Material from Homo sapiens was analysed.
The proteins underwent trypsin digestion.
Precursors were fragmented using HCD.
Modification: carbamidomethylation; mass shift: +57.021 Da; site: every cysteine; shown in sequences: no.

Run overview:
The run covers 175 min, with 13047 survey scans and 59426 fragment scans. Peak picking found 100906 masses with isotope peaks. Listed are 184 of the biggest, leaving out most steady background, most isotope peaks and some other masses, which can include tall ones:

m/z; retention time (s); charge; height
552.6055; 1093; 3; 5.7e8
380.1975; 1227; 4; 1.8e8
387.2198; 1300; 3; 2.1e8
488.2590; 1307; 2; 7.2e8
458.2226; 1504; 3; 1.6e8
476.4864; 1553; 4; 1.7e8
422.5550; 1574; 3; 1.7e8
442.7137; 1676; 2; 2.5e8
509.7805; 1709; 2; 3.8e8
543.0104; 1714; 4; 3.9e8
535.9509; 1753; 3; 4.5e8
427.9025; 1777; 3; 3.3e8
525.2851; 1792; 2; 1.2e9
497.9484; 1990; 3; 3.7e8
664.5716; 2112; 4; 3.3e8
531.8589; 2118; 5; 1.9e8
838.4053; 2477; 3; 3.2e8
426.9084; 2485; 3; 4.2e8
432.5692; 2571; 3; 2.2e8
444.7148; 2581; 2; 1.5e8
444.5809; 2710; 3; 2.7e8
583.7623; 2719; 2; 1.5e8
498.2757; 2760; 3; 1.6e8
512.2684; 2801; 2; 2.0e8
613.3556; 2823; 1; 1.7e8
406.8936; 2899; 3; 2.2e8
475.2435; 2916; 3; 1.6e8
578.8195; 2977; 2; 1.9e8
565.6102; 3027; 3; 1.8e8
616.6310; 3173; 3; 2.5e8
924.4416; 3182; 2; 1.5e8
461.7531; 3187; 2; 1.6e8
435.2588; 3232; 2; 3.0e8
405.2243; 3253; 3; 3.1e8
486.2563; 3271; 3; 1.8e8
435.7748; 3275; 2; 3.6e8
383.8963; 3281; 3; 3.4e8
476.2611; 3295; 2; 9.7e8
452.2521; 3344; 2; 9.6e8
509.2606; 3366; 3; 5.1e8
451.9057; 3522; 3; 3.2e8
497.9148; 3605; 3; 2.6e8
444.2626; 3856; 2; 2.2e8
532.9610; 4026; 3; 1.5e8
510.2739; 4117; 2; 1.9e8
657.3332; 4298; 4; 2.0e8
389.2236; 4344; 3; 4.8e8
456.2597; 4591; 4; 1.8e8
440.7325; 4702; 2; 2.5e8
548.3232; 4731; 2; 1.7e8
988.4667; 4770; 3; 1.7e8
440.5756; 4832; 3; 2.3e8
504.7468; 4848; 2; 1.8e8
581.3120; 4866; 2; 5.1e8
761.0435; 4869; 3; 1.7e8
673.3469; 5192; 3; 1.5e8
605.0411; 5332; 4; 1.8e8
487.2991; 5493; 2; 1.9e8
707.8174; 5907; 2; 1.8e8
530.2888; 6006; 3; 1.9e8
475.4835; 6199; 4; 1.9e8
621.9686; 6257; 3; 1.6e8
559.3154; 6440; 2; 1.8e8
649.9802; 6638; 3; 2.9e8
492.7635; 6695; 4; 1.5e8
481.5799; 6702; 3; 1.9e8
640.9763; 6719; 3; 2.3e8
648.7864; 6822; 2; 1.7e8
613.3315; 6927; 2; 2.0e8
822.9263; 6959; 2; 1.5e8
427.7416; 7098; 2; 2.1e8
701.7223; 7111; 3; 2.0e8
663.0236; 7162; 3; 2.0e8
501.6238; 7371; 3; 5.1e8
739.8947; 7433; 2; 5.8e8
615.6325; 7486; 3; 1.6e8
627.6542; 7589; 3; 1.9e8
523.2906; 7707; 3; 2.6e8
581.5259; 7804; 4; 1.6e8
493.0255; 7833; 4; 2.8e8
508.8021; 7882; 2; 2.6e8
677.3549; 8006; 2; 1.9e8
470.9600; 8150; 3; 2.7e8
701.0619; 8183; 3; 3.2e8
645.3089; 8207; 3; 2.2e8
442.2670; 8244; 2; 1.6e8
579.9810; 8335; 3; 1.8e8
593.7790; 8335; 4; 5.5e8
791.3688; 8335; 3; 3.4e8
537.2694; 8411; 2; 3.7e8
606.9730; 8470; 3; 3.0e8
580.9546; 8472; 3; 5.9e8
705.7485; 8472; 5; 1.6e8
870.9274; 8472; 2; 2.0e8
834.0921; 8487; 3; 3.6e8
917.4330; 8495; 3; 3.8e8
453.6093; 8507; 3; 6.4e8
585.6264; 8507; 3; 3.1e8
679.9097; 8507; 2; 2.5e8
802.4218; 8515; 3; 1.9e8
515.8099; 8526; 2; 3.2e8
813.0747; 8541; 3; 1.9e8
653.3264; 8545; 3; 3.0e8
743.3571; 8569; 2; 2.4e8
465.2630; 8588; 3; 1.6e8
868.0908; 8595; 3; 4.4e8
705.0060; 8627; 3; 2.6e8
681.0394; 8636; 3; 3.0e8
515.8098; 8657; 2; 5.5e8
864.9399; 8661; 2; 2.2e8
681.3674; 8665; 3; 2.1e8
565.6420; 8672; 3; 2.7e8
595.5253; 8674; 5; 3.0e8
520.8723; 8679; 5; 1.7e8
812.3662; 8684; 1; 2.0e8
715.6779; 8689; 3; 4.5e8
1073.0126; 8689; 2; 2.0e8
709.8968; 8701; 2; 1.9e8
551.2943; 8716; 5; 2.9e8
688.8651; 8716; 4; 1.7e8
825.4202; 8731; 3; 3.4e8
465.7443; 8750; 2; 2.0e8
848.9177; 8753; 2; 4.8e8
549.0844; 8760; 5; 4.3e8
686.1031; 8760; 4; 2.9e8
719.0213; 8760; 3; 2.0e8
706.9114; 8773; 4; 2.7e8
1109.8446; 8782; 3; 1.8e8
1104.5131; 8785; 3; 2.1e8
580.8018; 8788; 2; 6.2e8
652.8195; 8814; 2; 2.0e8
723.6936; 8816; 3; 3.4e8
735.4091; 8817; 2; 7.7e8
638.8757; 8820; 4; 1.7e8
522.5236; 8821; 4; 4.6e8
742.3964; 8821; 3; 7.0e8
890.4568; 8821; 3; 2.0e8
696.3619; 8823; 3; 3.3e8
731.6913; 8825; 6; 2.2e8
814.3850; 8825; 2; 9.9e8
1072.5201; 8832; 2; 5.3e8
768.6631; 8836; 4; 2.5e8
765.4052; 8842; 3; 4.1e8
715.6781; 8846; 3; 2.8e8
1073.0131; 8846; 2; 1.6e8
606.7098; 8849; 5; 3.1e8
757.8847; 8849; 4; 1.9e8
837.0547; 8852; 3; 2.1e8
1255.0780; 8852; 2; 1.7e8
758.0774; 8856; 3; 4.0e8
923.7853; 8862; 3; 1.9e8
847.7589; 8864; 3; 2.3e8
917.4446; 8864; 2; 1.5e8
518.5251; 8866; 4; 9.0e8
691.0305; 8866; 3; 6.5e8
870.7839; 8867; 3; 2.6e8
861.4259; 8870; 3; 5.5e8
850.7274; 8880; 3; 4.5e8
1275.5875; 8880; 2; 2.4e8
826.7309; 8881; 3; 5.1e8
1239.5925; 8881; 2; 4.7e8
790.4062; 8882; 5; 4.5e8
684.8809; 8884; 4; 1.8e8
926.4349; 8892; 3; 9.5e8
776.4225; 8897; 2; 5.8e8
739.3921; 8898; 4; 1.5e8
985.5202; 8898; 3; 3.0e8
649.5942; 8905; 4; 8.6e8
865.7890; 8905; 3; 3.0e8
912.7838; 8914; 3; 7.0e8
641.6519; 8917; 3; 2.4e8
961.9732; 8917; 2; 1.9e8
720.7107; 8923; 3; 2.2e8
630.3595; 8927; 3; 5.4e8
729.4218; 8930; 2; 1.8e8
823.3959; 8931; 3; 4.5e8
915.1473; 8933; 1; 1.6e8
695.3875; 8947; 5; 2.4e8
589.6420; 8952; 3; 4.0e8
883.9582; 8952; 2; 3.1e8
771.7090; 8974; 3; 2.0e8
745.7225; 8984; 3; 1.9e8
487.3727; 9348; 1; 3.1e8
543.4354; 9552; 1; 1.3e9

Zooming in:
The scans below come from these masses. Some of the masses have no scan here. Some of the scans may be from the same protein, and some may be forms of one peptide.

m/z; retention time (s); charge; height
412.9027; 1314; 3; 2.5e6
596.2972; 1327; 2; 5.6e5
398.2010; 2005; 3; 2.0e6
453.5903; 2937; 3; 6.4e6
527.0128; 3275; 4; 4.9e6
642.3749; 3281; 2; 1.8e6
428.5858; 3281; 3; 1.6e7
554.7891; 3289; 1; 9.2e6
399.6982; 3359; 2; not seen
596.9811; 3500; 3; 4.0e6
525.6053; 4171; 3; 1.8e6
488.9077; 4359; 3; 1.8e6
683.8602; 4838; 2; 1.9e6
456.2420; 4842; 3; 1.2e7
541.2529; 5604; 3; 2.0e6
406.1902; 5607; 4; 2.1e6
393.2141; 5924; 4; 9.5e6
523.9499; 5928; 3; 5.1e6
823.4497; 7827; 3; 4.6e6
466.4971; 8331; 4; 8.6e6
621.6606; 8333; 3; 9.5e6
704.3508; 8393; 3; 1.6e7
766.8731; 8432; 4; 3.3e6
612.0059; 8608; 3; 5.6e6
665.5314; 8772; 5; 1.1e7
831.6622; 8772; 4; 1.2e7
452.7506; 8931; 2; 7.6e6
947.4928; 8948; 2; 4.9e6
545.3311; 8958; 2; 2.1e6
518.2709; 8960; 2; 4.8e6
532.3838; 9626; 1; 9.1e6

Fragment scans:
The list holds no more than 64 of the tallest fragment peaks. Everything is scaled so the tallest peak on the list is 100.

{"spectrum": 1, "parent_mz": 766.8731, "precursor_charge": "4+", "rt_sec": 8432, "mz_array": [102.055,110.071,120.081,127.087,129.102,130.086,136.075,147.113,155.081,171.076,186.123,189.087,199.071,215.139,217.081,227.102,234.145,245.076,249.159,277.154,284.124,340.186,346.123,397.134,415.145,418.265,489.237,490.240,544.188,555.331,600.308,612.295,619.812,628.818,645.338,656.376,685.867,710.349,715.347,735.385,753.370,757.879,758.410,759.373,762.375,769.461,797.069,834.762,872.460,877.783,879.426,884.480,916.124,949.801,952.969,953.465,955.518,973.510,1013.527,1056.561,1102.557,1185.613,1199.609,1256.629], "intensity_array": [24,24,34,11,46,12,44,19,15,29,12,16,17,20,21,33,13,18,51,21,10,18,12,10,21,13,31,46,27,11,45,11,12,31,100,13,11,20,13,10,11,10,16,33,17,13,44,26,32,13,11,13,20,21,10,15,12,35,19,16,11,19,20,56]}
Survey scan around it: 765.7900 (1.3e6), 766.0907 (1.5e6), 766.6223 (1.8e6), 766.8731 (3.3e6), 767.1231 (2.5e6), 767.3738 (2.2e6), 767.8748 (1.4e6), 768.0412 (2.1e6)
Leading candidate: ESTDEILGRSAFEEEGKETADITHALSK as its M+1 isotope
Reliability: 0.99
What each peak is: a1 = 102.055; imm H = 110.071; imm F = 120.081; y1-H2O = 129.102; y1-NH3 = 130.086; y1 = 147.113; a2 = 189.087; b2-H2O = 199.071; b2 = 217.081; y2 = 234.145; int. TDE = 346.123; b4-H2O = 415.145; y4 = 418.265; b5-H2O = 544.188; y5 = 555.331; y6 = 656.376; y13 2+ = 685.867; y21 3+ = 759.373; parent-NH3 4+ = 762.375; y7 = 769.461; y22 3+ = 797.069; y23 3+ = 834.762; y24 3+ = 877.783; y16 2+ = 879.426; y8 = 884.480; y25 3+ = 916.124; y26 3+ = 949.801; y17 2+ = 952.969; y17 2+ iso1 = 953.465; y9 = 955.518; y10 = 1056.561; y11 = 1185.613

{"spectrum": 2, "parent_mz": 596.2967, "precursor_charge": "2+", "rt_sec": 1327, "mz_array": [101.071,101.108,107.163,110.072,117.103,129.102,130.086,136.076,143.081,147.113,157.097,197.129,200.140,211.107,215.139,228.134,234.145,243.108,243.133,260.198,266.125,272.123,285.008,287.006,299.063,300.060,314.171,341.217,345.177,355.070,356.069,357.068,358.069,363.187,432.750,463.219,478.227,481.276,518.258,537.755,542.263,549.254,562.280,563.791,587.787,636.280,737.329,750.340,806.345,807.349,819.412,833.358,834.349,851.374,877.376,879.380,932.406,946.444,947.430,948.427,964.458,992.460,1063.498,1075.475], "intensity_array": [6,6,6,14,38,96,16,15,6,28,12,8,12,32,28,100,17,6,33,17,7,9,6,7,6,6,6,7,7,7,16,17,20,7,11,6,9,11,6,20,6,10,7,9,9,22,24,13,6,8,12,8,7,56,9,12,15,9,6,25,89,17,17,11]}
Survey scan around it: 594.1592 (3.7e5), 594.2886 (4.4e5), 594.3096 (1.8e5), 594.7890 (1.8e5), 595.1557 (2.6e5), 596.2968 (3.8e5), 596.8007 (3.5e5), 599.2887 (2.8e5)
Leading candidate: VQINTSGEESK
Reliability: 0.99
What each peak is: imm Q = 101.071; imm K = 101.108; y1-H2O = 129.102; y1-NH3 = 130.086; y1 = 147.113; a2 = 200.140; b2-NH3 = 211.107; b2 = 228.134; y2 = 234.145; y5-H2O 2+ = 266.125; b3 = 341.217; y3-H2O = 345.177; y3 = 363.187; y10-H2O 2+ = 537.755; y5 = 549.254; parent-NH3 2+ = 587.787; y6 = 636.280; y7 = 737.329; y8-H2O = 833.358; y8-NH3 = 834.349; y8 = 851.374; y9-H2O = 946.444; y9-NH3 = 947.430; y9 = 964.458

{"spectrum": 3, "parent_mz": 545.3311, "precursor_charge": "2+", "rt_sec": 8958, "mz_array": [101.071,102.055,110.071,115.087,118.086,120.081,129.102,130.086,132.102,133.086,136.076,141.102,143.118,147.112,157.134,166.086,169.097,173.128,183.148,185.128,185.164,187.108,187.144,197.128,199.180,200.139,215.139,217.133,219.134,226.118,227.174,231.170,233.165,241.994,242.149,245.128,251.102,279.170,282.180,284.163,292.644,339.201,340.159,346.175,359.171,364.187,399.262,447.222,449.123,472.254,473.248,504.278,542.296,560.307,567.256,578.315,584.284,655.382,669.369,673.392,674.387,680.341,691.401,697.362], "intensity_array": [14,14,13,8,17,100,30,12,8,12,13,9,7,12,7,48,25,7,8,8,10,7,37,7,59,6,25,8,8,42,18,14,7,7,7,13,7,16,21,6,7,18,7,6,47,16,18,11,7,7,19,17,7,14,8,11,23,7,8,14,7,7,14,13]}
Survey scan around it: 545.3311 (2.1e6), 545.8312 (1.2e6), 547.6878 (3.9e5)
Leading candidate: TLSYLLPAIV
Reliability: 0.99
What each peak is: y1 = 118.086; imm Y = 136.076; a2 = 187.144; b2-H2O = 197.128; b2 = 215.139; y2 = 231.170; b3-H2O = 284.163; y4 = 399.262; b4-H2O = 447.222; b5-H2O = 560.307; b5 = 578.315; b6-H2O = 673.392; b6 = 691.401

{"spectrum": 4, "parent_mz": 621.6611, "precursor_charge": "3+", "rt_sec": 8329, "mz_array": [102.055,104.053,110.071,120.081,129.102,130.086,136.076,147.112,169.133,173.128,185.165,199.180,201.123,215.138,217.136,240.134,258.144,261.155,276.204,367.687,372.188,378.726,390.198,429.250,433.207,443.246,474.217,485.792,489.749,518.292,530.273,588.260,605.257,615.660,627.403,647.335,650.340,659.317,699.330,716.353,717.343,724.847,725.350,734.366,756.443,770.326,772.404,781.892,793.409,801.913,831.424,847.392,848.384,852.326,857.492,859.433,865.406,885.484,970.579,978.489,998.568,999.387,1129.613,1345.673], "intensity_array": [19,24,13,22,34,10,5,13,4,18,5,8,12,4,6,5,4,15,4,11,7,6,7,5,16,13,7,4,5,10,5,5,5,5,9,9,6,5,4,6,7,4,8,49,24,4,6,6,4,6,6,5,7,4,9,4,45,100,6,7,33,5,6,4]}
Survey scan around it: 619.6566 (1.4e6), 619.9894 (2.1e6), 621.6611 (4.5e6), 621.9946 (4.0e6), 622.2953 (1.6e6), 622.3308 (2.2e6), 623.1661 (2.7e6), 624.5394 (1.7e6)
Leading candidate: LIRLMEEIMSEKENK
Reliability: 0.99
What each peak is: imm E = 102.055; imm M = 104.053; y1-H2O = 129.102; y1-NH3 = 130.086; y1 = 147.112; a2 = 199.180; int. EK-H2O = 240.134; int. EK = 258.144; y2 = 261.155; y6 2+ = 367.687; y3-H2O = 372.188; b6 2+ = 378.726; y3 = 390.198; y7 2+ = 433.207; b7 2+ = 443.246; int. SEKE = 474.217; y8 2+ = 489.749; y4 = 518.292; int. RLME = 530.273; parent-H2O 3+ = 615.660; b5 = 627.403; y5 = 647.335; y6-H2O = 716.353; y6-NH3 = 717.343; y6 = 734.366; b6 = 756.443; b13 2+ = 801.913; y7-H2O = 847.392; y7-NH3 = 848.384; a7 = 857.492; y7 = 865.406; b7 = 885.484; a8 = 970.579; y8 = 978.489; b8 = 998.568; b9 = 1129.613; b11 = 1345.673

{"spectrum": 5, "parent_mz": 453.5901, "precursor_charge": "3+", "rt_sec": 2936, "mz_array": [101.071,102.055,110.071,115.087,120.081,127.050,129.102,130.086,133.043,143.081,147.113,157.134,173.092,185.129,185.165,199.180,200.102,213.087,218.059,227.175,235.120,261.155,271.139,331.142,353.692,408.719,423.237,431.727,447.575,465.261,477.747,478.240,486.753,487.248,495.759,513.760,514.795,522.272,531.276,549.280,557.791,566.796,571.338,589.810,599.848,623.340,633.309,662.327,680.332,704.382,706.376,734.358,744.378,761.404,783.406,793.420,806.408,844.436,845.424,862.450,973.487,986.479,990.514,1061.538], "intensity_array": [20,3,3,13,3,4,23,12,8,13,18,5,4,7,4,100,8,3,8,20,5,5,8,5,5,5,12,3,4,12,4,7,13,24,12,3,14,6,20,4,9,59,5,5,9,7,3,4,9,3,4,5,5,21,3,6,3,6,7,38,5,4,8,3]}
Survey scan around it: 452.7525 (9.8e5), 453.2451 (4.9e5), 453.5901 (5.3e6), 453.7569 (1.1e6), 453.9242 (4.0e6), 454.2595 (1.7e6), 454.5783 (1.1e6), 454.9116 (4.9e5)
Leading candidate: LIAAQTGTRWNK
Reliability: 0.99
What each peak is: imm Q = 101.071; int. AA-CO = 115.087; y1-H2O = 129.102; y1-NH3 = 130.086; int. AA = 143.081; y1 = 147.113; int. IA-CO = 157.134; int. IA = 185.129; a2 = 199.180; int. AQ = 200.102; b2 = 227.175; y2 = 261.155; int. AAQ = 271.139; y7 2+ = 431.727; y8-H2O 2+ = 486.753; y8-NH3 2+ = 487.248; y8 2+ = 495.759; y9-H2O 2+ = 522.272; y9 2+ = 531.276; y10-H2O 2+ = 557.791; y10 2+ = 566.796; y11 2+ = 623.340; y5 = 704.382; y6-NH3 = 744.378; y6 = 761.404; y7-H2O = 844.436; y7-NH3 = 845.424; y7 = 862.450; y8-NH3 = 973.487; y8 = 990.514; y9 = 1061.538

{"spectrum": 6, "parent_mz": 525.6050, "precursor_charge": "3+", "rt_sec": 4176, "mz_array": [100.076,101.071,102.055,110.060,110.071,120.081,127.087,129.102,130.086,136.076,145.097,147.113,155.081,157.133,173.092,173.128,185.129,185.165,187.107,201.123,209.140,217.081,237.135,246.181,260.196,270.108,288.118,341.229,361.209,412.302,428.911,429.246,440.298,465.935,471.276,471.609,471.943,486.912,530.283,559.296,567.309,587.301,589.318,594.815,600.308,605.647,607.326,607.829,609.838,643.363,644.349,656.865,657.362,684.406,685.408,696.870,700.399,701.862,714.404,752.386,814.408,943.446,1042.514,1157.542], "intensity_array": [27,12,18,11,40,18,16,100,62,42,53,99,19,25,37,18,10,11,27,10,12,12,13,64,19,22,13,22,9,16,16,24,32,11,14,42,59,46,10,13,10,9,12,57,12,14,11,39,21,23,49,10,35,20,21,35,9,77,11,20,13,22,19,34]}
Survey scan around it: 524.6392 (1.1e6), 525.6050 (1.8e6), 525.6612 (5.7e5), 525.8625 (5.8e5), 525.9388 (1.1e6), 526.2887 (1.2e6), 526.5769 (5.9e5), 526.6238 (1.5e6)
Leading candidate: ATDVASRGLDVEDVK
Reliability: 0.99
What each peak is: imm E = 102.055; y1-H2O = 129.102; y1-NH3 = 130.086; a2 = 145.097; y1 = 147.113; b2-H2O = 155.081; b2 = 173.092; y2 = 246.181; b3-H2O = 270.108; b3 = 288.118; y3 = 361.209; y10 2+ = 559.296; y5 = 589.318; y11 2+ = 594.815; y12 2+ = 644.349; y13 2+ = 701.862; y14 2+ = 752.386

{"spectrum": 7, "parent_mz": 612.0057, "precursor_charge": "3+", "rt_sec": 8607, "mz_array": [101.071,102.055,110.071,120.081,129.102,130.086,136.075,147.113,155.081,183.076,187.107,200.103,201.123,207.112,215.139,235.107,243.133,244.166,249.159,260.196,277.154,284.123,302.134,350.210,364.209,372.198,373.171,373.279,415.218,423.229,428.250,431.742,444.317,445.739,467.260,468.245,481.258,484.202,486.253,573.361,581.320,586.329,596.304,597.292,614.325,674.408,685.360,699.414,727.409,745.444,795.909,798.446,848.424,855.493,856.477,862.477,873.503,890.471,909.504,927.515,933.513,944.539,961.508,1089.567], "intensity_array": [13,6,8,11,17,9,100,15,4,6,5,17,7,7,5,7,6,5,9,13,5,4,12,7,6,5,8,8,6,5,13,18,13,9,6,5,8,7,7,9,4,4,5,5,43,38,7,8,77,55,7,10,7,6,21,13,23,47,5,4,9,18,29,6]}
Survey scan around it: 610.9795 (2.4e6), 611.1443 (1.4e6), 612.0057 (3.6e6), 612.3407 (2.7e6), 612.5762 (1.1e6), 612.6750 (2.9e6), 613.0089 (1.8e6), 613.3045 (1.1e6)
Leading candidate: SQRLELYAQATEALLK
Reliability: 0.99
What each peak is: imm Q = 101.071; imm E = 102.055; y1-H2O = 129.102; y1-NH3 = 130.086; imm Y = 136.075; y1 = 147.113; int. AQ = 200.103; int. YA-CO = 207.112; int. LE-CO = 215.139; int. YA = 235.107; int. LE = 243.133; int. LY-CO = 249.159; y2 = 260.196; int. LY = 277.154; int. ATE-H2O = 284.123; int. ATE = 302.134; b6 2+ = 364.209; b3 = 372.198; int. ATEA = 373.171; y3 = 373.279; int. TEAL = 415.218; y8-H2O 2+ = 428.250; y4 = 444.317; b7 2+ = 445.739; b8 2+ = 481.258; y5 = 573.361; a5 = 586.329; b5-NH3 = 597.292; b5 = 614.325; y6 = 674.408; a6 = 699.414; b6 = 727.409; y7 = 745.444; y8-H2O = 855.493; y8-NH3 = 856.477; a7 = 862.477; y8 = 873.503; b7 = 890.471; y9-NH3 = 927.515; a8 = 933.513; y9 = 944.539; b8 = 961.508; b9 = 1089.567

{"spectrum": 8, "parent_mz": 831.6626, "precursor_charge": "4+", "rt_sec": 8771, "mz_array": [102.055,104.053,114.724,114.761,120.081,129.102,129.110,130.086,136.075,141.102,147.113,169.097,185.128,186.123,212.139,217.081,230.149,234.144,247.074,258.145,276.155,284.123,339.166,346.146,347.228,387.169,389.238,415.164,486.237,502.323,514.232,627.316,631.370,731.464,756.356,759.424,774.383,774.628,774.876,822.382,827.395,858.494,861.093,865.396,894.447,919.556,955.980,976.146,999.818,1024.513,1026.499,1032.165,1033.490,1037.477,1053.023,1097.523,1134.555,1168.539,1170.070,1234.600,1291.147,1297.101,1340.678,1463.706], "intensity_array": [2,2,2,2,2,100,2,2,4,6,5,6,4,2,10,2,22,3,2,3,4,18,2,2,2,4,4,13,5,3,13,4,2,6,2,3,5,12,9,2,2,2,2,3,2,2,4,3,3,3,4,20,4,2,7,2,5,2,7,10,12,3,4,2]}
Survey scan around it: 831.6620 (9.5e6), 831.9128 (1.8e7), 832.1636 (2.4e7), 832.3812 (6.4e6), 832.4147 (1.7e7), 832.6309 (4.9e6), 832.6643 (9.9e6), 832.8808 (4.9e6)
Leading candidate: TKPADMVIEAYGHGQRTFGENYVQELLEK
Reliability: 0.99
What each peak is: imm E = 102.055; imm M = 104.053; imm F = 120.081; y1-H2O = 129.102; y1-NH3 = 130.086; imm Y = 136.075; y1 = 147.113; b2-H2O = 212.139; b2 = 230.149; y2-H2O = 258.145; y2 = 276.155; int. PAD = 284.123; int. DMV = 346.146; y3 = 389.238; int. PADM = 415.164; y4 = 502.323; int. PADMV = 514.232; int. PADMVI = 627.316; y5 = 631.370; y6 = 759.424; y27 4+ = 774.383; y27 4+ iso1 = 774.628; y27 4+ iso2 = 774.876; y7 = 858.494; y22 3+ = 861.093; y16 2+ = 955.980; y25 3+ = 976.146; y26 3+ = 999.818; y17 2+ = 1024.513; y27 3+ = 1032.165; y18 2+ = 1053.023; y19 2+ = 1134.555; y20 2+ = 1170.070; y21 2+ = 1234.600; y22 2+ = 1291.147; y23 2+ = 1340.678; y25 2+ = 1463.706

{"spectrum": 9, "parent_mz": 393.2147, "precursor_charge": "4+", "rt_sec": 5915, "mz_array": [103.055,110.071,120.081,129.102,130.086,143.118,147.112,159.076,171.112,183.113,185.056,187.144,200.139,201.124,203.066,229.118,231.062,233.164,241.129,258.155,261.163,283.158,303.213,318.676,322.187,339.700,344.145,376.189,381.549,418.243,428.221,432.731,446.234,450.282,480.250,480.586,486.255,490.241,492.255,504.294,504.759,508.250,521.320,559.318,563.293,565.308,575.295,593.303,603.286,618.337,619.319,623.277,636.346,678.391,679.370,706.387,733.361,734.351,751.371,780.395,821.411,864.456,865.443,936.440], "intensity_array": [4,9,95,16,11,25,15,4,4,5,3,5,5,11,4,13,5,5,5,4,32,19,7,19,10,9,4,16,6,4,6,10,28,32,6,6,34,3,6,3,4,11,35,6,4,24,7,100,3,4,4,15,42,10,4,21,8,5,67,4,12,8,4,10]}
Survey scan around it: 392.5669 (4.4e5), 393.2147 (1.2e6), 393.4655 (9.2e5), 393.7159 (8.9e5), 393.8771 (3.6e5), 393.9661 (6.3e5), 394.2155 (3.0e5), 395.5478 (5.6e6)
Leading candidate: ITRTSFLDDAFRK
Reliability: 0.99
What each peak is: imm F = 120.081; y1-H2O = 129.102; y1-NH3 = 130.086; y1 = 147.112; a2 = 187.144; int. LD-CO = 201.124; int. DD-CO = 203.066; int. LD = 229.118; int. DD = 231.062; int. TR = 258.155; y4 2+ = 261.163; y2 = 303.213; y5 2+ = 318.676; int. LDD = 344.145; y6 2+ = 376.189; y7 2+ = 432.731; int. TRTS = 446.234; y3 = 450.282; y12 3+ = 486.255; int. DAFR = 490.241; int. RTSF = 492.255; y4-NH3 = 504.294; y4 = 521.320; b5 = 559.318; y5-H2O = 618.337; y5-NH3 = 619.319; y5 = 636.346; a6 = 678.391; b6 = 706.387; y6-H2O = 733.361; y6-NH3 = 734.351; y6 = 751.371; y7 = 864.456

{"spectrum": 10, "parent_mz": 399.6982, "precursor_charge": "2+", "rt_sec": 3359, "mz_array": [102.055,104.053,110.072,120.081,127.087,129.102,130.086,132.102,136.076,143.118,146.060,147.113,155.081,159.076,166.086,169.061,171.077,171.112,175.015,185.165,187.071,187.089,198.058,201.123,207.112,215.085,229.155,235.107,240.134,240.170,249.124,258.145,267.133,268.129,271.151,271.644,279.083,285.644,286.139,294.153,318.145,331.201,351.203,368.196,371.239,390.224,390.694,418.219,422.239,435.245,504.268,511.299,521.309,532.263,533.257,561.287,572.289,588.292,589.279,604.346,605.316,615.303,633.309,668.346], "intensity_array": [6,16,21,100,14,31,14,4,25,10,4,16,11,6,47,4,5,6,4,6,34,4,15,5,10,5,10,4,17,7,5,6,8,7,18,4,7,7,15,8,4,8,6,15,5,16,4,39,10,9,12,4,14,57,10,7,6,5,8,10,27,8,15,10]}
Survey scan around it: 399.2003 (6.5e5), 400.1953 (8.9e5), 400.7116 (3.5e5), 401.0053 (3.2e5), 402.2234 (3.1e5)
Leading candidate: RGGFNTF
Reliability: 0.90
What each peak is: imm F = 120.081; y1 = 166.086; y2-H2O = 249.124; y2 = 267.133; b3 = 271.151; a4 = 390.224; parent-H2O 2+ = 390.694; b4 = 418.219; a5 = 504.268; b5 = 532.263; a6 = 605.316; b6-H2O = 615.303; b6 = 633.309

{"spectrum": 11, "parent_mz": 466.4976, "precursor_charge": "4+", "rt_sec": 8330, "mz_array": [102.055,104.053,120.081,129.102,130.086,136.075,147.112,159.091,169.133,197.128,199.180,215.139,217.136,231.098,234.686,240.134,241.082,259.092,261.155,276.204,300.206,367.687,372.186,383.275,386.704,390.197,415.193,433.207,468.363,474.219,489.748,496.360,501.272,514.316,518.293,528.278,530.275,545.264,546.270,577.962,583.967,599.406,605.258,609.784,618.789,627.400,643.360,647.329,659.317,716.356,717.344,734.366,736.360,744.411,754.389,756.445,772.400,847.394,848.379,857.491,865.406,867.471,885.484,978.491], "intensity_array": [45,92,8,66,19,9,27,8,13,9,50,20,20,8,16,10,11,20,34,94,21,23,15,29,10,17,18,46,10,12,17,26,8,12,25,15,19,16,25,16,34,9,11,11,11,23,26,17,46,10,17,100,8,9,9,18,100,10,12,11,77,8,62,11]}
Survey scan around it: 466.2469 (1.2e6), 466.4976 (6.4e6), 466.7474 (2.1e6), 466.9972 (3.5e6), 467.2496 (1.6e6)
The same neutral mass as scan 4, at another charge and at about the same time. The peaks in common include scan 4's y4, y5, y6, y6 2+, y7, y7 2+, y8 and y8 2+.
Leading candidate: LIRLMEEIMSEKENK
Reliability: 0.99
What each peak is: imm E = 102.055; imm M = 104.053; y1-H2O = 129.102; y1-NH3 = 130.086; y1 = 147.112; a2 = 199.180; int. EE-CO = 231.098; int. EE-H2O = 241.082; int. EE = 259.092; y2 = 261.155; y6 2+ = 367.687; y3-H2O = 372.186; b3 = 383.275; y3 = 390.197; y7 2+ = 433.207; a4 = 468.363; int. SEKE = 474.219; y8 2+ = 489.748; b4 = 496.360; int. IRLM = 514.316; y4 = 518.293; int. RLME = 530.275; y9-H2O 2+ = 545.264; y13 3+ = 546.270; y14 3+ = 583.967; a5 = 599.406; y10-H2O 2+ = 609.784; y10 2+ = 618.789; b5 = 627.400; y5 = 647.329; y6-H2O = 716.356; y6-NH3 = 717.344; y6 = 734.366; b6 = 756.445; y7-H2O = 847.394; y7-NH3 = 848.379; a7 = 857.491; y7 = 865.406; b7-H2O = 867.471; b7 = 885.484; y8 = 978.491

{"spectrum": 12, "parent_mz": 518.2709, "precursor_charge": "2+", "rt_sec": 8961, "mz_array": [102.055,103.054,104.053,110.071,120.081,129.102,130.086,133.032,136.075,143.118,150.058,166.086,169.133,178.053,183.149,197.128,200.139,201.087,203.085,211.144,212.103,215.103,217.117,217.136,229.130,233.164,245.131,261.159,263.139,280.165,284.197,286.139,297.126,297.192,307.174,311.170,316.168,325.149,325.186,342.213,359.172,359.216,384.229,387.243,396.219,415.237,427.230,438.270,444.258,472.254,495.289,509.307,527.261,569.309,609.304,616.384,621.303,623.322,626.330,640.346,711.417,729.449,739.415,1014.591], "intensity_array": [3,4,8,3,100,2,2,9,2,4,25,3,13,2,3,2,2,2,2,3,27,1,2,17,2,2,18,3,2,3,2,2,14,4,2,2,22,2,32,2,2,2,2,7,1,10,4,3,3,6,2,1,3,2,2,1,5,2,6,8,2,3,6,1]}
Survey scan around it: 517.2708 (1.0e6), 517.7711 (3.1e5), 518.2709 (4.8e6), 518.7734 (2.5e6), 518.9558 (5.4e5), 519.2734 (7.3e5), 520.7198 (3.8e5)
Leading candidate: LMAVPNLFM
Reliability: 0.99
What each peak is: imm M = 104.053; imm F = 120.081; y1 = 150.058; int. VP-CO = 169.133; int. VP = 197.128; int. MA = 203.085; int. PN = 212.103; a2 = 217.136; int. LF-CO = 233.164; b2 = 245.131; int. LF = 261.159; y2 = 297.126; int. VPN = 311.170; b3 = 316.168; int. PNL = 325.186; a4 = 387.243; b4 = 415.237; int. PNLF = 472.254; b6-NH3 = 609.304; y5 = 621.303; b6 = 626.330; a7 = 711.417; b7 = 739.415

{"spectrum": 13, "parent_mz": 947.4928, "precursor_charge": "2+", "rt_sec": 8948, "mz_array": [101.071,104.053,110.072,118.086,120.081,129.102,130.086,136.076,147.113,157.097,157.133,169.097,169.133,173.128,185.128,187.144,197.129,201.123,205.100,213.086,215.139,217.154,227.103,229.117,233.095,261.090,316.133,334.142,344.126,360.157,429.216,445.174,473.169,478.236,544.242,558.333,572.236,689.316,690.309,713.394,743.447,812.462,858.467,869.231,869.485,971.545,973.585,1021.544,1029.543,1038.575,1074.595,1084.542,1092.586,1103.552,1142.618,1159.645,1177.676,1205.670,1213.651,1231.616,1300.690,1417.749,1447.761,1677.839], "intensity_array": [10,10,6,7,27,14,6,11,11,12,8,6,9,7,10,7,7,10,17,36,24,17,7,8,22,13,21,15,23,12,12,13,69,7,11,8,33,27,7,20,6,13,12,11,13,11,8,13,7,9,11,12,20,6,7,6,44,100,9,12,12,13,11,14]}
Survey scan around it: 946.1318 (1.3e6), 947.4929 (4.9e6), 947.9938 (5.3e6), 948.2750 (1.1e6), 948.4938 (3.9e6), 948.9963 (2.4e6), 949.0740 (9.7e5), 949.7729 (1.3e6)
Leading candidate: TMTLFSALRALPDMEVV
Reliability: 0.99
What each peak is: imm M = 104.053; y1 = 118.086; imm F = 120.081; a2 = 205.100; y2 = 217.154; b2 = 233.095; b3-H2O = 316.133; b3 = 334.142; int. PDM = 344.126; int. MEV = 360.157; b4-H2O = 429.216; int. PDME = 473.169; int. PDMEV = 572.236; y6 = 689.316; b9 = 1021.544; y9 = 1029.543; b10 = 1092.586; y10 = 1142.618; a11 = 1177.676; b11 = 1205.670; y11 = 1213.651; y12 = 1300.690; b13 = 1417.749; y13 = 1447.761; b15 = 1677.839

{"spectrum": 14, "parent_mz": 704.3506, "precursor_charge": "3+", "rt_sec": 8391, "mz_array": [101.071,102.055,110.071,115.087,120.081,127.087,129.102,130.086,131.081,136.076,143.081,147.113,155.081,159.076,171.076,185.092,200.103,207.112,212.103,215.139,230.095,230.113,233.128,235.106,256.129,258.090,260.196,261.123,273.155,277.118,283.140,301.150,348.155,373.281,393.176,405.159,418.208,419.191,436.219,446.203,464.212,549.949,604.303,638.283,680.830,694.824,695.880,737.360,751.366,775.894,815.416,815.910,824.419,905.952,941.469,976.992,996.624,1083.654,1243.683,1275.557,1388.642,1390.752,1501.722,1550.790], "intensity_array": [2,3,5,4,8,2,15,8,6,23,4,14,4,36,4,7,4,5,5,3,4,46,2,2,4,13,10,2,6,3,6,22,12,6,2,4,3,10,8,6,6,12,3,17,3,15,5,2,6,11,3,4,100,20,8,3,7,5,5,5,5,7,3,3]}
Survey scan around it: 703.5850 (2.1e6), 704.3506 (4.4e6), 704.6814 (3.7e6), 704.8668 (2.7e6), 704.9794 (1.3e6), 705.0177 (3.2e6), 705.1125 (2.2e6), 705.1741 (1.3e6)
Leading candidate: TGAAYPCFCSPQRLELLK
Reliability: 0.99
What each peak is: imm Q = 101.071; imm E = 102.055; int. AA-CO = 115.087; imm F = 120.081; y1-H2O = 129.102; y1-NH3 = 130.086; a2 = 131.081; imm Y = 136.076; int. AA = 143.081; y1 = 147.113; b2 = 159.076; int. SP = 185.092; int. GAA = 200.103; int. AY-CO = 207.112; b3-H2O = 212.103; int. PC-CO = 230.095; b3 = 230.113; int. YP-CO = 233.128; int. AY = 235.106; int. PC = 258.090; y2 = 260.196; int. YP = 261.123; a4 = 273.155; b4-H2O = 283.140; b4 = 301.150; y3 = 373.281; int. PCF = 405.159; a5 = 436.219; b5-H2O = 446.203; b5 = 464.212; y11 2+ = 695.880; y12 2+ = 775.894; y13-H2O 2+ = 815.416; y13-NH3 2+ = 815.910; y13 2+ = 824.419; y14 2+ = 905.952; y15 2+ = 941.469; y16 2+ = 976.992; y8 = 996.624; y9 = 1083.654; y10 = 1243.683; y11 = 1390.752; y12 = 1550.790

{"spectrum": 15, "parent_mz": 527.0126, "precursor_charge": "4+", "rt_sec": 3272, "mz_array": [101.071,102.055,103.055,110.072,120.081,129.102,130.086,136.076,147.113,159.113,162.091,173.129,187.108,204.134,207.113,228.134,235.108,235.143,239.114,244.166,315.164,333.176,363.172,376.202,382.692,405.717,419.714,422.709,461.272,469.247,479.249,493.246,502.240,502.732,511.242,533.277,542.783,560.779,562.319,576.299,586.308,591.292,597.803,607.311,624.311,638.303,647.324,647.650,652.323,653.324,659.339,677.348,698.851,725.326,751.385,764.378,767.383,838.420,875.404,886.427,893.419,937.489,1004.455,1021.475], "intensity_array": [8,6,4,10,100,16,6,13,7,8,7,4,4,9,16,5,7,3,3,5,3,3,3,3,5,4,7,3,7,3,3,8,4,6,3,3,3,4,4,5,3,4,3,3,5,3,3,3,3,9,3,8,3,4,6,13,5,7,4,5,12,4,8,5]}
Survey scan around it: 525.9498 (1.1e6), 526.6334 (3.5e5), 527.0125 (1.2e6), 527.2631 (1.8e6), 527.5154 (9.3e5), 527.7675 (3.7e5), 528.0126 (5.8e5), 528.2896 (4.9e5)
Leading candidate: FSVTHHYLVQESTDKEGK
Reliability: 0.99
What each peak is: imm Q = 101.071; imm E = 102.055; imm H = 110.072; imm F = 120.081; y1-H2O = 129.102; y1-NH3 = 130.086; imm Y = 136.076; y1 = 147.113; y2-NH3 = 187.108; y2 = 204.134; a2 = 207.113; int. VQ = 228.134; b2 = 235.108; int. TH = 239.114; y3-H2O = 315.164; y3 = 333.176; y7 2+ = 382.692; y4 = 461.272; b8 2+ = 493.246; y9-H2O 2+ = 502.240; y9-NH3 2+ = 502.732; y9 2+ = 511.242; b9 2+ = 542.783; y10 2+ = 560.779; y5 = 576.299; y15 3+ = 591.292; b10-H2O 2+ = 597.803; y16 3+ = 624.311; y17 3+ = 653.324; y6-H2O = 659.339; y6 = 677.348; y12 2+ = 698.851; y7 = 764.378; y13 2+ = 767.383; y8-H2O = 875.404; y15 2+ = 886.427; y8 = 893.419; y9-NH3 = 1004.455; y9 = 1021.475

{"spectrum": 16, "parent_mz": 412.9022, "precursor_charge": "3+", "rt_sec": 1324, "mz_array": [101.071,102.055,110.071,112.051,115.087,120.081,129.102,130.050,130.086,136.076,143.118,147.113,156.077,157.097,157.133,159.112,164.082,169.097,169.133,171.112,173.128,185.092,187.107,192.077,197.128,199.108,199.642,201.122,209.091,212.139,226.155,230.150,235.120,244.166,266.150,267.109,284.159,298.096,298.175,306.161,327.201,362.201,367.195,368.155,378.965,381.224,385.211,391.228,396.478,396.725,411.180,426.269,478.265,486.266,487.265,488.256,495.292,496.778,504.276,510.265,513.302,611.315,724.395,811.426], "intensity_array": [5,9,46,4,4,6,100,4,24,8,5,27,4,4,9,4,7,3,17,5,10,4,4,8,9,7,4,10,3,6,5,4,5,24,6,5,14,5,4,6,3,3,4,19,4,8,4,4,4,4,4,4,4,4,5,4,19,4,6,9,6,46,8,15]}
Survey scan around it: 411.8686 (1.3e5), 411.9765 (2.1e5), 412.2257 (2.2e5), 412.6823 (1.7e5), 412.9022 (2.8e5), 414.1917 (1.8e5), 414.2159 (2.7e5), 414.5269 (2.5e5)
Leading candidate: KTPVSITEHPK
Reliability: 0.99
What each peak is: imm E = 102.055; imm H = 110.071; y1-H2O = 129.102; y1-NH3 = 130.086; y1 = 147.113; int. VS-CO = 159.112; int. VS-H2O = 169.097; int. PV-CO = 169.133; int. TP-CO = 171.112; int. SI-CO = 173.128; int. VS = 187.107; int. PV = 197.128; int. TP = 199.108; int. SI = 201.122; b2-H2O = 212.139; y2-H2O = 226.155; b2 = 230.150; int. HP = 235.120; y2 = 244.166; int. PVS-H2O = 266.150; int. EH = 267.109; int. PVS = 284.159; int. TPV = 298.175; y5 2+ = 306.161; b3 = 327.201; int. TEH = 368.155; y3 = 381.224; b4 = 426.269; b5-H2O = 495.292; y9 2+ = 504.276; y4 = 510.265; b5 = 513.302; y5 = 611.315; y6 = 724.395; y7 = 811.426

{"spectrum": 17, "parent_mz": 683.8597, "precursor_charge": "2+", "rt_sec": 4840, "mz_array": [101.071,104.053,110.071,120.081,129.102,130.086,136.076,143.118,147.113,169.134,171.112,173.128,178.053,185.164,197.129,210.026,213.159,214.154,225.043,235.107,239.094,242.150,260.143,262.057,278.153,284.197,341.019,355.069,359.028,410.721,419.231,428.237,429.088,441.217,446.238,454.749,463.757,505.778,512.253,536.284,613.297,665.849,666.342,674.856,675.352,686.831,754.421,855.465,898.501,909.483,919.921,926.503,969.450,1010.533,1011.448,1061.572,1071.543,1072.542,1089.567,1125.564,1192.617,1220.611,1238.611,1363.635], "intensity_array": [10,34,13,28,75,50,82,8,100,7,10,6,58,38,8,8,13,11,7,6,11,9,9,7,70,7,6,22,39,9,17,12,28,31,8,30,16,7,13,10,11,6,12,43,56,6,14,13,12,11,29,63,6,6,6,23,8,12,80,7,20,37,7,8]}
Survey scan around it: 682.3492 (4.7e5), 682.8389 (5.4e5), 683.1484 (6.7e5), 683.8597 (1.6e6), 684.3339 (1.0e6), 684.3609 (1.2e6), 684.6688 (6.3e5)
Leading candidate: QIDRQLTAYMK
Reliability: 0.99
What each peak is: a1 = 101.071; imm M = 104.053; y1-H2O = 129.102; y1-NH3 = 130.086; imm Y = 136.076; y1 = 147.113; a2 = 214.154; int. AY = 235.107; b2 = 242.150; y2-H2O = 260.143; y2 = 278.153; b7-H2O 2+ = 419.231; b7 2+ = 428.237; y3 = 441.217; b8-H2O 2+ = 454.749; b8 2+ = 463.757; y8 2+ = 505.778; y4 = 512.253; b9-H2O 2+ = 536.284; y5 = 613.297; parent-H2O 2+ = 674.856; parent-NH3 2+ = 675.352; b6 = 754.421; b7 = 855.465; b8-NH3 = 909.483; b8 = 926.503; y8 = 1010.533; a9 = 1061.572; b9-H2O = 1071.543; b9-NH3 = 1072.542; b9 = 1089.567; y9 = 1125.564; a10 = 1192.617; b10 = 1220.611

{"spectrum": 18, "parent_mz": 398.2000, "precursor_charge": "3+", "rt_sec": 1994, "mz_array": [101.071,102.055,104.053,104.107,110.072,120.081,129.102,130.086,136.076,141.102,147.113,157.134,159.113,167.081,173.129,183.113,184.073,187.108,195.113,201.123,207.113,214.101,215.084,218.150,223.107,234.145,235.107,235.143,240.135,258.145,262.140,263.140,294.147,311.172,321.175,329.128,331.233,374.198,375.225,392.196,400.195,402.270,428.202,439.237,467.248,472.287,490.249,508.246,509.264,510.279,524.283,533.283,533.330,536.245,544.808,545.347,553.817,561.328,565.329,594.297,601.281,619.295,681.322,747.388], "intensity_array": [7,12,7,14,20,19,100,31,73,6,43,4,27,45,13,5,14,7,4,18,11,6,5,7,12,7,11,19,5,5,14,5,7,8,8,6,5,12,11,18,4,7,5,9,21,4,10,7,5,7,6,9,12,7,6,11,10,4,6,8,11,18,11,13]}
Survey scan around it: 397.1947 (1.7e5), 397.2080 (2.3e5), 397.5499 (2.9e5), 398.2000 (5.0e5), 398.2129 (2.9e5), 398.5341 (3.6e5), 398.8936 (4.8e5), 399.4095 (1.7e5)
Leading candidate: QMSVKEDLDK
Reliability: 0.99
What each peak is: a1 = 101.071; imm E = 102.055; imm M = 104.053; y1-H2O = 129.102; y1-NH3 = 130.086; y1 = 147.113; y2 = 262.140; b3-H2O = 329.128; y6 2+ = 374.198; y3 = 375.225; parent-H2O 3+ = 392.196; y8 2+ = 467.248; y4 = 490.249; y5-H2O = 601.281; y5 = 619.295; y6 = 747.388

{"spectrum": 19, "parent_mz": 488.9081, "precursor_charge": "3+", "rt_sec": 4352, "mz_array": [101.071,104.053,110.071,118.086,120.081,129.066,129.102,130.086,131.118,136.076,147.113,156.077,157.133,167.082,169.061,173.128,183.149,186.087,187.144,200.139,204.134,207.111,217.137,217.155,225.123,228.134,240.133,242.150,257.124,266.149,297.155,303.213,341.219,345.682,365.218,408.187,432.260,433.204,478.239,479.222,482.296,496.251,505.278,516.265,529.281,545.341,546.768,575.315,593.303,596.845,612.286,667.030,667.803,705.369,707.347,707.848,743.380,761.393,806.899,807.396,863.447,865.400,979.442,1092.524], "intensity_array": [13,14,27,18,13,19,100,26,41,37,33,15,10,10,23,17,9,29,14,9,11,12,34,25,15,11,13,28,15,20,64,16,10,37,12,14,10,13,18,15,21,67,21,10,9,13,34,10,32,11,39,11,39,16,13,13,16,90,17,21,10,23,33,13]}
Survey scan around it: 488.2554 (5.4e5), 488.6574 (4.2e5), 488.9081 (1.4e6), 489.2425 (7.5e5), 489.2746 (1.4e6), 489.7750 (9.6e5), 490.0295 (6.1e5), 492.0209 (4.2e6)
Leading candidate: LQMLNCCIERK
Reliability: 0.99
What each peak is: imm Q = 101.071; imm M = 104.053; y1-H2O = 129.102; y1-NH3 = 130.086; y1 = 147.113; b2-NH3 = 225.123; b2 = 242.150; y2 = 303.213; y3 = 432.260; y6 2+ = 433.204; y4 = 545.341; y8 2+ = 546.768; y9 2+ = 612.286; y10-NH3 2+ = 667.803; y5 = 705.369; y6 = 865.400; y7 = 979.442; y8 = 1092.524

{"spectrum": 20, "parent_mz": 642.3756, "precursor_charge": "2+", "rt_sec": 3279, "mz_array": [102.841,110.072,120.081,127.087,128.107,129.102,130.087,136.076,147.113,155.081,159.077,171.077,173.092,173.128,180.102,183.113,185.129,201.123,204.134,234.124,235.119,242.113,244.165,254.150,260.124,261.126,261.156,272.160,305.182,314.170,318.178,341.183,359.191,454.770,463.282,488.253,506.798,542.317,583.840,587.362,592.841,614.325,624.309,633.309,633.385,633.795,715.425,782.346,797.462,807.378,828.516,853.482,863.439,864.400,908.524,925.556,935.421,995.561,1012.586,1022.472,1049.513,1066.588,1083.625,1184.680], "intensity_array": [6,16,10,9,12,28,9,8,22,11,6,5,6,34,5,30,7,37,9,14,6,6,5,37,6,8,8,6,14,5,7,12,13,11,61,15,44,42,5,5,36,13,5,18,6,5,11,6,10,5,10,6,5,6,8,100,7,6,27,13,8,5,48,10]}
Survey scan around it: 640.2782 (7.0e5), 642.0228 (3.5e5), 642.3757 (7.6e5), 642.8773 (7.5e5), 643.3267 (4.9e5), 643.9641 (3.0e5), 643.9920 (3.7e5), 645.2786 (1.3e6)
Leading candidate: VTASPLQRLGNK
Reliability: 0.99
What each peak is: y1-H2O = 129.102; y1-NH3 = 130.087; y1 = 147.113; int. TA-H2O = 155.081; int. AS = 159.077; int. TA = 173.092; a2 = 173.128; b2-H2O = 183.113; b2 = 201.123; int. TAS-H2O = 242.113; a3 = 244.165; b3-H2O = 254.150; int. TAS = 260.124; y2 = 261.156; b3 = 272.160; y3 = 318.178; b4-H2O = 341.183; b4 = 359.191; y8-NH3 2+ = 454.770; y8 2+ = 463.282; y9 2+ = 506.798; y10 2+ = 542.317; y11-H2O 2+ = 583.840; y5 = 587.362; y11 2+ = 592.841; y6 = 715.425; b8 = 853.482; y8-NH3 = 908.524; y8 = 925.556; y9-NH3 = 995.561; y9 = 1012.586; y10 = 1083.625; y11 = 1184.680

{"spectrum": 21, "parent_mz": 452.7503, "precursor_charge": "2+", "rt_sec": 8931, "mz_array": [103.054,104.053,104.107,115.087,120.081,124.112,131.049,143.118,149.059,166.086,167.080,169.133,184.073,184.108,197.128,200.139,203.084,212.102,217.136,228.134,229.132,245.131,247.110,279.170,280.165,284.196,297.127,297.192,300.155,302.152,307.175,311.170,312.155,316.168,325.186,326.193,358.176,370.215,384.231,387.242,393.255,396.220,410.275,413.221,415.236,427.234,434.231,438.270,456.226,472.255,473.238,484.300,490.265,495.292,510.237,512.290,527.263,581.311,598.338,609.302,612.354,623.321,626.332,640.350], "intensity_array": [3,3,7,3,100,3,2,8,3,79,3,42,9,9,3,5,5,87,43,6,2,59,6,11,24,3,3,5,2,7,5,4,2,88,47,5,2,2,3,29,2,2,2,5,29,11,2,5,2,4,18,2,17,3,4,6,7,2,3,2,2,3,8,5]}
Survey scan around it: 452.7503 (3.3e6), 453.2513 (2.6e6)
Relative to scan 12, the neutral mass is about 131.04 Da lighter. Recurring here: that scan's b2, b3, b4 and b6. Shifted by that mass: that scan's y2 to 166.086 (y1 here), y5 to 490.265 (y4 here).
Leading candidate: LMAVPNLF
Reliability: 0.99
What each peak is: imm M = 104.053; imm F = 120.081; y1 = 166.086; int. VP-CO = 169.133; int. PN-CO = 184.108; int. VP = 197.128; int. NL-CO = 200.139; int. MA = 203.084; int. PN = 212.102; a2 = 217.136; int. NL = 228.134; b2 = 245.131; y2 = 279.170; int. MAV = 302.152; int. VPN = 311.170; b3 = 316.168; int. PNL = 325.186; a4 = 387.242; b4 = 415.236; y4-H2O = 472.255; y4-NH3 = 473.238; y4 = 490.265; b5 = 512.290; a6 = 598.338; b6-NH3 = 609.302; b6 = 626.332

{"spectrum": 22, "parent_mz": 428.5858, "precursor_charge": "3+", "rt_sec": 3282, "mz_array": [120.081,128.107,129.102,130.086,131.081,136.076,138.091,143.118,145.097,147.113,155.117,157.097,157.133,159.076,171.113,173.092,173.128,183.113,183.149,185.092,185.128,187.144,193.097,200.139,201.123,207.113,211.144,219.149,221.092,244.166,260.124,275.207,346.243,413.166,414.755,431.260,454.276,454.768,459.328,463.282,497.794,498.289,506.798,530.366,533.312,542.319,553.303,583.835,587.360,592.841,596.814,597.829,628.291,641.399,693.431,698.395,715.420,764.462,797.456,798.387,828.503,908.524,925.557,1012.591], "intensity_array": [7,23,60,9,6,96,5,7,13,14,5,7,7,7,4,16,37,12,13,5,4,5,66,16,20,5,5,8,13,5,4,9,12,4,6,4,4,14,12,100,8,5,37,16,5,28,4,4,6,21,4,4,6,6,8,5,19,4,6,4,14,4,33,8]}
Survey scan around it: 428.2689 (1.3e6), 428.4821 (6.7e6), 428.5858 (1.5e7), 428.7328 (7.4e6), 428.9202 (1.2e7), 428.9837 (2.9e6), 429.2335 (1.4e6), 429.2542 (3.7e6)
Same neutral mass as scan 20, in a different charge state and at about the same time. Shared peaks include scan 20's y5, y6, y8, y8 2+, y9, y9 2+, y10 2+ and y11 2+.
Leading candidate: VTASPLQRLGNK
Reliability: 0.99
What each peak is: y1-H2O = 129.102; y1-NH3 = 130.086; y2 2+ = 131.081; int. LG-CO = 143.118; int. TA-CO = 145.097; y1 = 147.113; int. SP-CO = 157.097; int. AS = 159.076; int. LG = 171.113; int. TA = 173.092; a2 = 173.128; b2-H2O = 183.113; int. PL-CO = 183.149; int. SP = 185.092; b2 = 201.123; int. PL = 211.144; a3 = 244.166; int. TAS = 260.124; y7 2+ = 414.755; y4 = 431.260; y8-NH3 2+ = 454.768; y8 2+ = 463.282; y9-H2O 2+ = 497.794; y9-NH3 2+ = 498.289; y9 2+ = 506.798; y10-H2O 2+ = 533.312; y10 2+ = 542.319; y11-H2O 2+ = 583.835; y5 = 587.360; y11 2+ = 592.841; y6-NH3 = 698.395; y6 = 715.420; y7 = 828.503; y8-NH3 = 908.524; y8 = 925.557; y9 = 1012.591
Looks chimeric with: GYVAKSPDEAYAIAKK (4+, m/z 428.48): b2 = 221.092; y2 = 275.207; y3 = 346.243; y4 = 459.328; y5 = 530.366; y6 = 693.431; y7 = 764.462

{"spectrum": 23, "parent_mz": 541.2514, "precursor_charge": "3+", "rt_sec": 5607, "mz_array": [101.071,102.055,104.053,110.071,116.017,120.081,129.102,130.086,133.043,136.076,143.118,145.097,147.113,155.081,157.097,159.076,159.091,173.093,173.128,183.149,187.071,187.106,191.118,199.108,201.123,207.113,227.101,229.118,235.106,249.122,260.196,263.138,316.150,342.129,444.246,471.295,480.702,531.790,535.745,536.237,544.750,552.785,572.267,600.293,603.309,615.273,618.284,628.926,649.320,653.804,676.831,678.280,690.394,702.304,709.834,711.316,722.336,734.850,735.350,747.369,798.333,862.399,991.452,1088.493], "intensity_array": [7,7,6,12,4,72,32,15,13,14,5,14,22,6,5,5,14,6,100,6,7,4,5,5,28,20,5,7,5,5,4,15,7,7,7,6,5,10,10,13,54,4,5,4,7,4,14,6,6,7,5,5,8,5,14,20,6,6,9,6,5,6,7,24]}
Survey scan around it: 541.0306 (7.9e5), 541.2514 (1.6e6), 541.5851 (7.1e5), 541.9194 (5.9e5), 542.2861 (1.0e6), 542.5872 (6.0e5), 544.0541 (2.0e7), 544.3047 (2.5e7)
Leading candidate: SLDAFPEDFCRHK
Reliability: 0.99
What each peak is: imm E = 102.055; imm H = 110.071; imm F = 120.081; y1-H2O = 129.102; y1-NH3 = 130.086; imm C(cam) = 133.043; y1 = 147.113; int. DA-CO = 159.076; a2 = 173.128; int. DA = 187.071; int. PE-CO = 199.108; b2 = 201.123; int. PE = 227.101; int. LD = 229.118; b3 = 316.150; int. PED = 342.129; y8-H2O 2+ = 535.745; y8-NH3 2+ = 536.237; y8 2+ = 544.750; y9 2+ = 618.284; y10 2+ = 653.804; y11-H2O 2+ = 702.304; y11 2+ = 711.316; y5 = 747.369; y6 = 862.399; y8 = 1088.493

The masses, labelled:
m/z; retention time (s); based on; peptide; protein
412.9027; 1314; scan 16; KTPVSITEHPK; DYNC1H1
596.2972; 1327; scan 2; VQINTSGEESK; PLPBP
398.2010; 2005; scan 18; QMSVKEDLDK; DYNC1H1
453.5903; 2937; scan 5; LIAAQTGTRWNK; UBL5
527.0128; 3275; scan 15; FSVTHHYLVQESTDKEGK; RAB3GAP1
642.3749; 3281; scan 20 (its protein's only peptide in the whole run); VTASPLQRLGNK; DECR2 (rests on one peptide)
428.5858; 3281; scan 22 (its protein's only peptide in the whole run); VTASPLQRLGNK; DECR2 (rests on one peptide)
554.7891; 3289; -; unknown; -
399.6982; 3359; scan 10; RGGFNTF; DDX5
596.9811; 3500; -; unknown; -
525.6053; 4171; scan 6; ATDVASRGLDVEDVK; DDX5 (or a close relative)
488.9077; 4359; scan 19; LQMLNCCIERK; RAB3GAP1
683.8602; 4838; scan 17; QIDRQLTAYMK; DYNC1H1
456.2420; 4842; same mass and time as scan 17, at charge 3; QIDRQLTAYMK; DYNC1H1
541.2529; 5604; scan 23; SLDAFPEDFCRHK; SCYL1
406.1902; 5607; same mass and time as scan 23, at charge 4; SLDAFPEDFCRHK; SCYL1
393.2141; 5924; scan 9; ITRTSFLDDAFRK; DYNC1H1
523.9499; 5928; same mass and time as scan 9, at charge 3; ITRTSFLDDAFRK; DYNC1H1
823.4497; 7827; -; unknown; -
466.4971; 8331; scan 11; LIRLMEEIMSEKENK; DDX5
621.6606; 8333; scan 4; LIRLMEEIMSEKENK; DDX5
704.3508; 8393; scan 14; TGAAYPCFCSPQRLELLK; EARS2
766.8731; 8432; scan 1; ESTDEILGRSAFEEEGKETADITHALSK as its M+1 isotope; RAB3GAP1
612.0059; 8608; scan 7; SQRLELYAQATEALLK; EARS2
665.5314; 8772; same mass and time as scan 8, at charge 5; TKPADMVIEAYGHGQRTFGENYVQELLEK; PLPBP
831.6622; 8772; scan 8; TKPADMVIEAYGHGQRTFGENYVQELLEK; PLPBP
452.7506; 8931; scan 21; LMAVPNLF; PLPBP
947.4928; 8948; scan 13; TMTLFSALRALPDMEVV; DYNC1H1
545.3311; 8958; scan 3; TLSYLLPAIV; DDX5
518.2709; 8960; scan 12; LMAVPNLFM; PLPBP
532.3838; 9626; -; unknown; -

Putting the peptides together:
- Scans 1, 15 and 19: 3 peptides of Rab3 GTPase-activating protein catalytic subunit (RAB3GAP1, Q15042). These scans cover residues 72-89, 339-366 and 517-527 of its 981 residues.
- Scans 2, 8, 12 and 21: 4 peptides of Pyridoxal phosphate homeostasis protein (PLPBP, O94903). These scans cover residues 48-76, 105-113 and 143-153 of its 275 residues.
- Scans 3, 4, 6, 10 and 11: 4 peptides of Probable ATP-dependent RNA helicase DDX5 (DDX5, P17844). These scans cover residues 145-154, 329-343, 397-411 and 502-508 of its 614 residues. 1 of the peptides could also come from a close relative.
- Scans 7 and 14: 2 peptides of Nondiscriminating glutamyl-tRNA synthetase EARS2, mitochondrial (EARS2, Q5JPH6). These scans cover residues 118-151 of its 523 residues.
- Scans 9, 13, 16, 17 and 18: 5 peptides of Cytoplasmic dynein 1 heavy chain 1 (DYNC1H1, Q14204). These scans cover residues 653-663, 1687-1697, 2602-2618, 3275-3284 and 3609-3621 of its 4646 residues.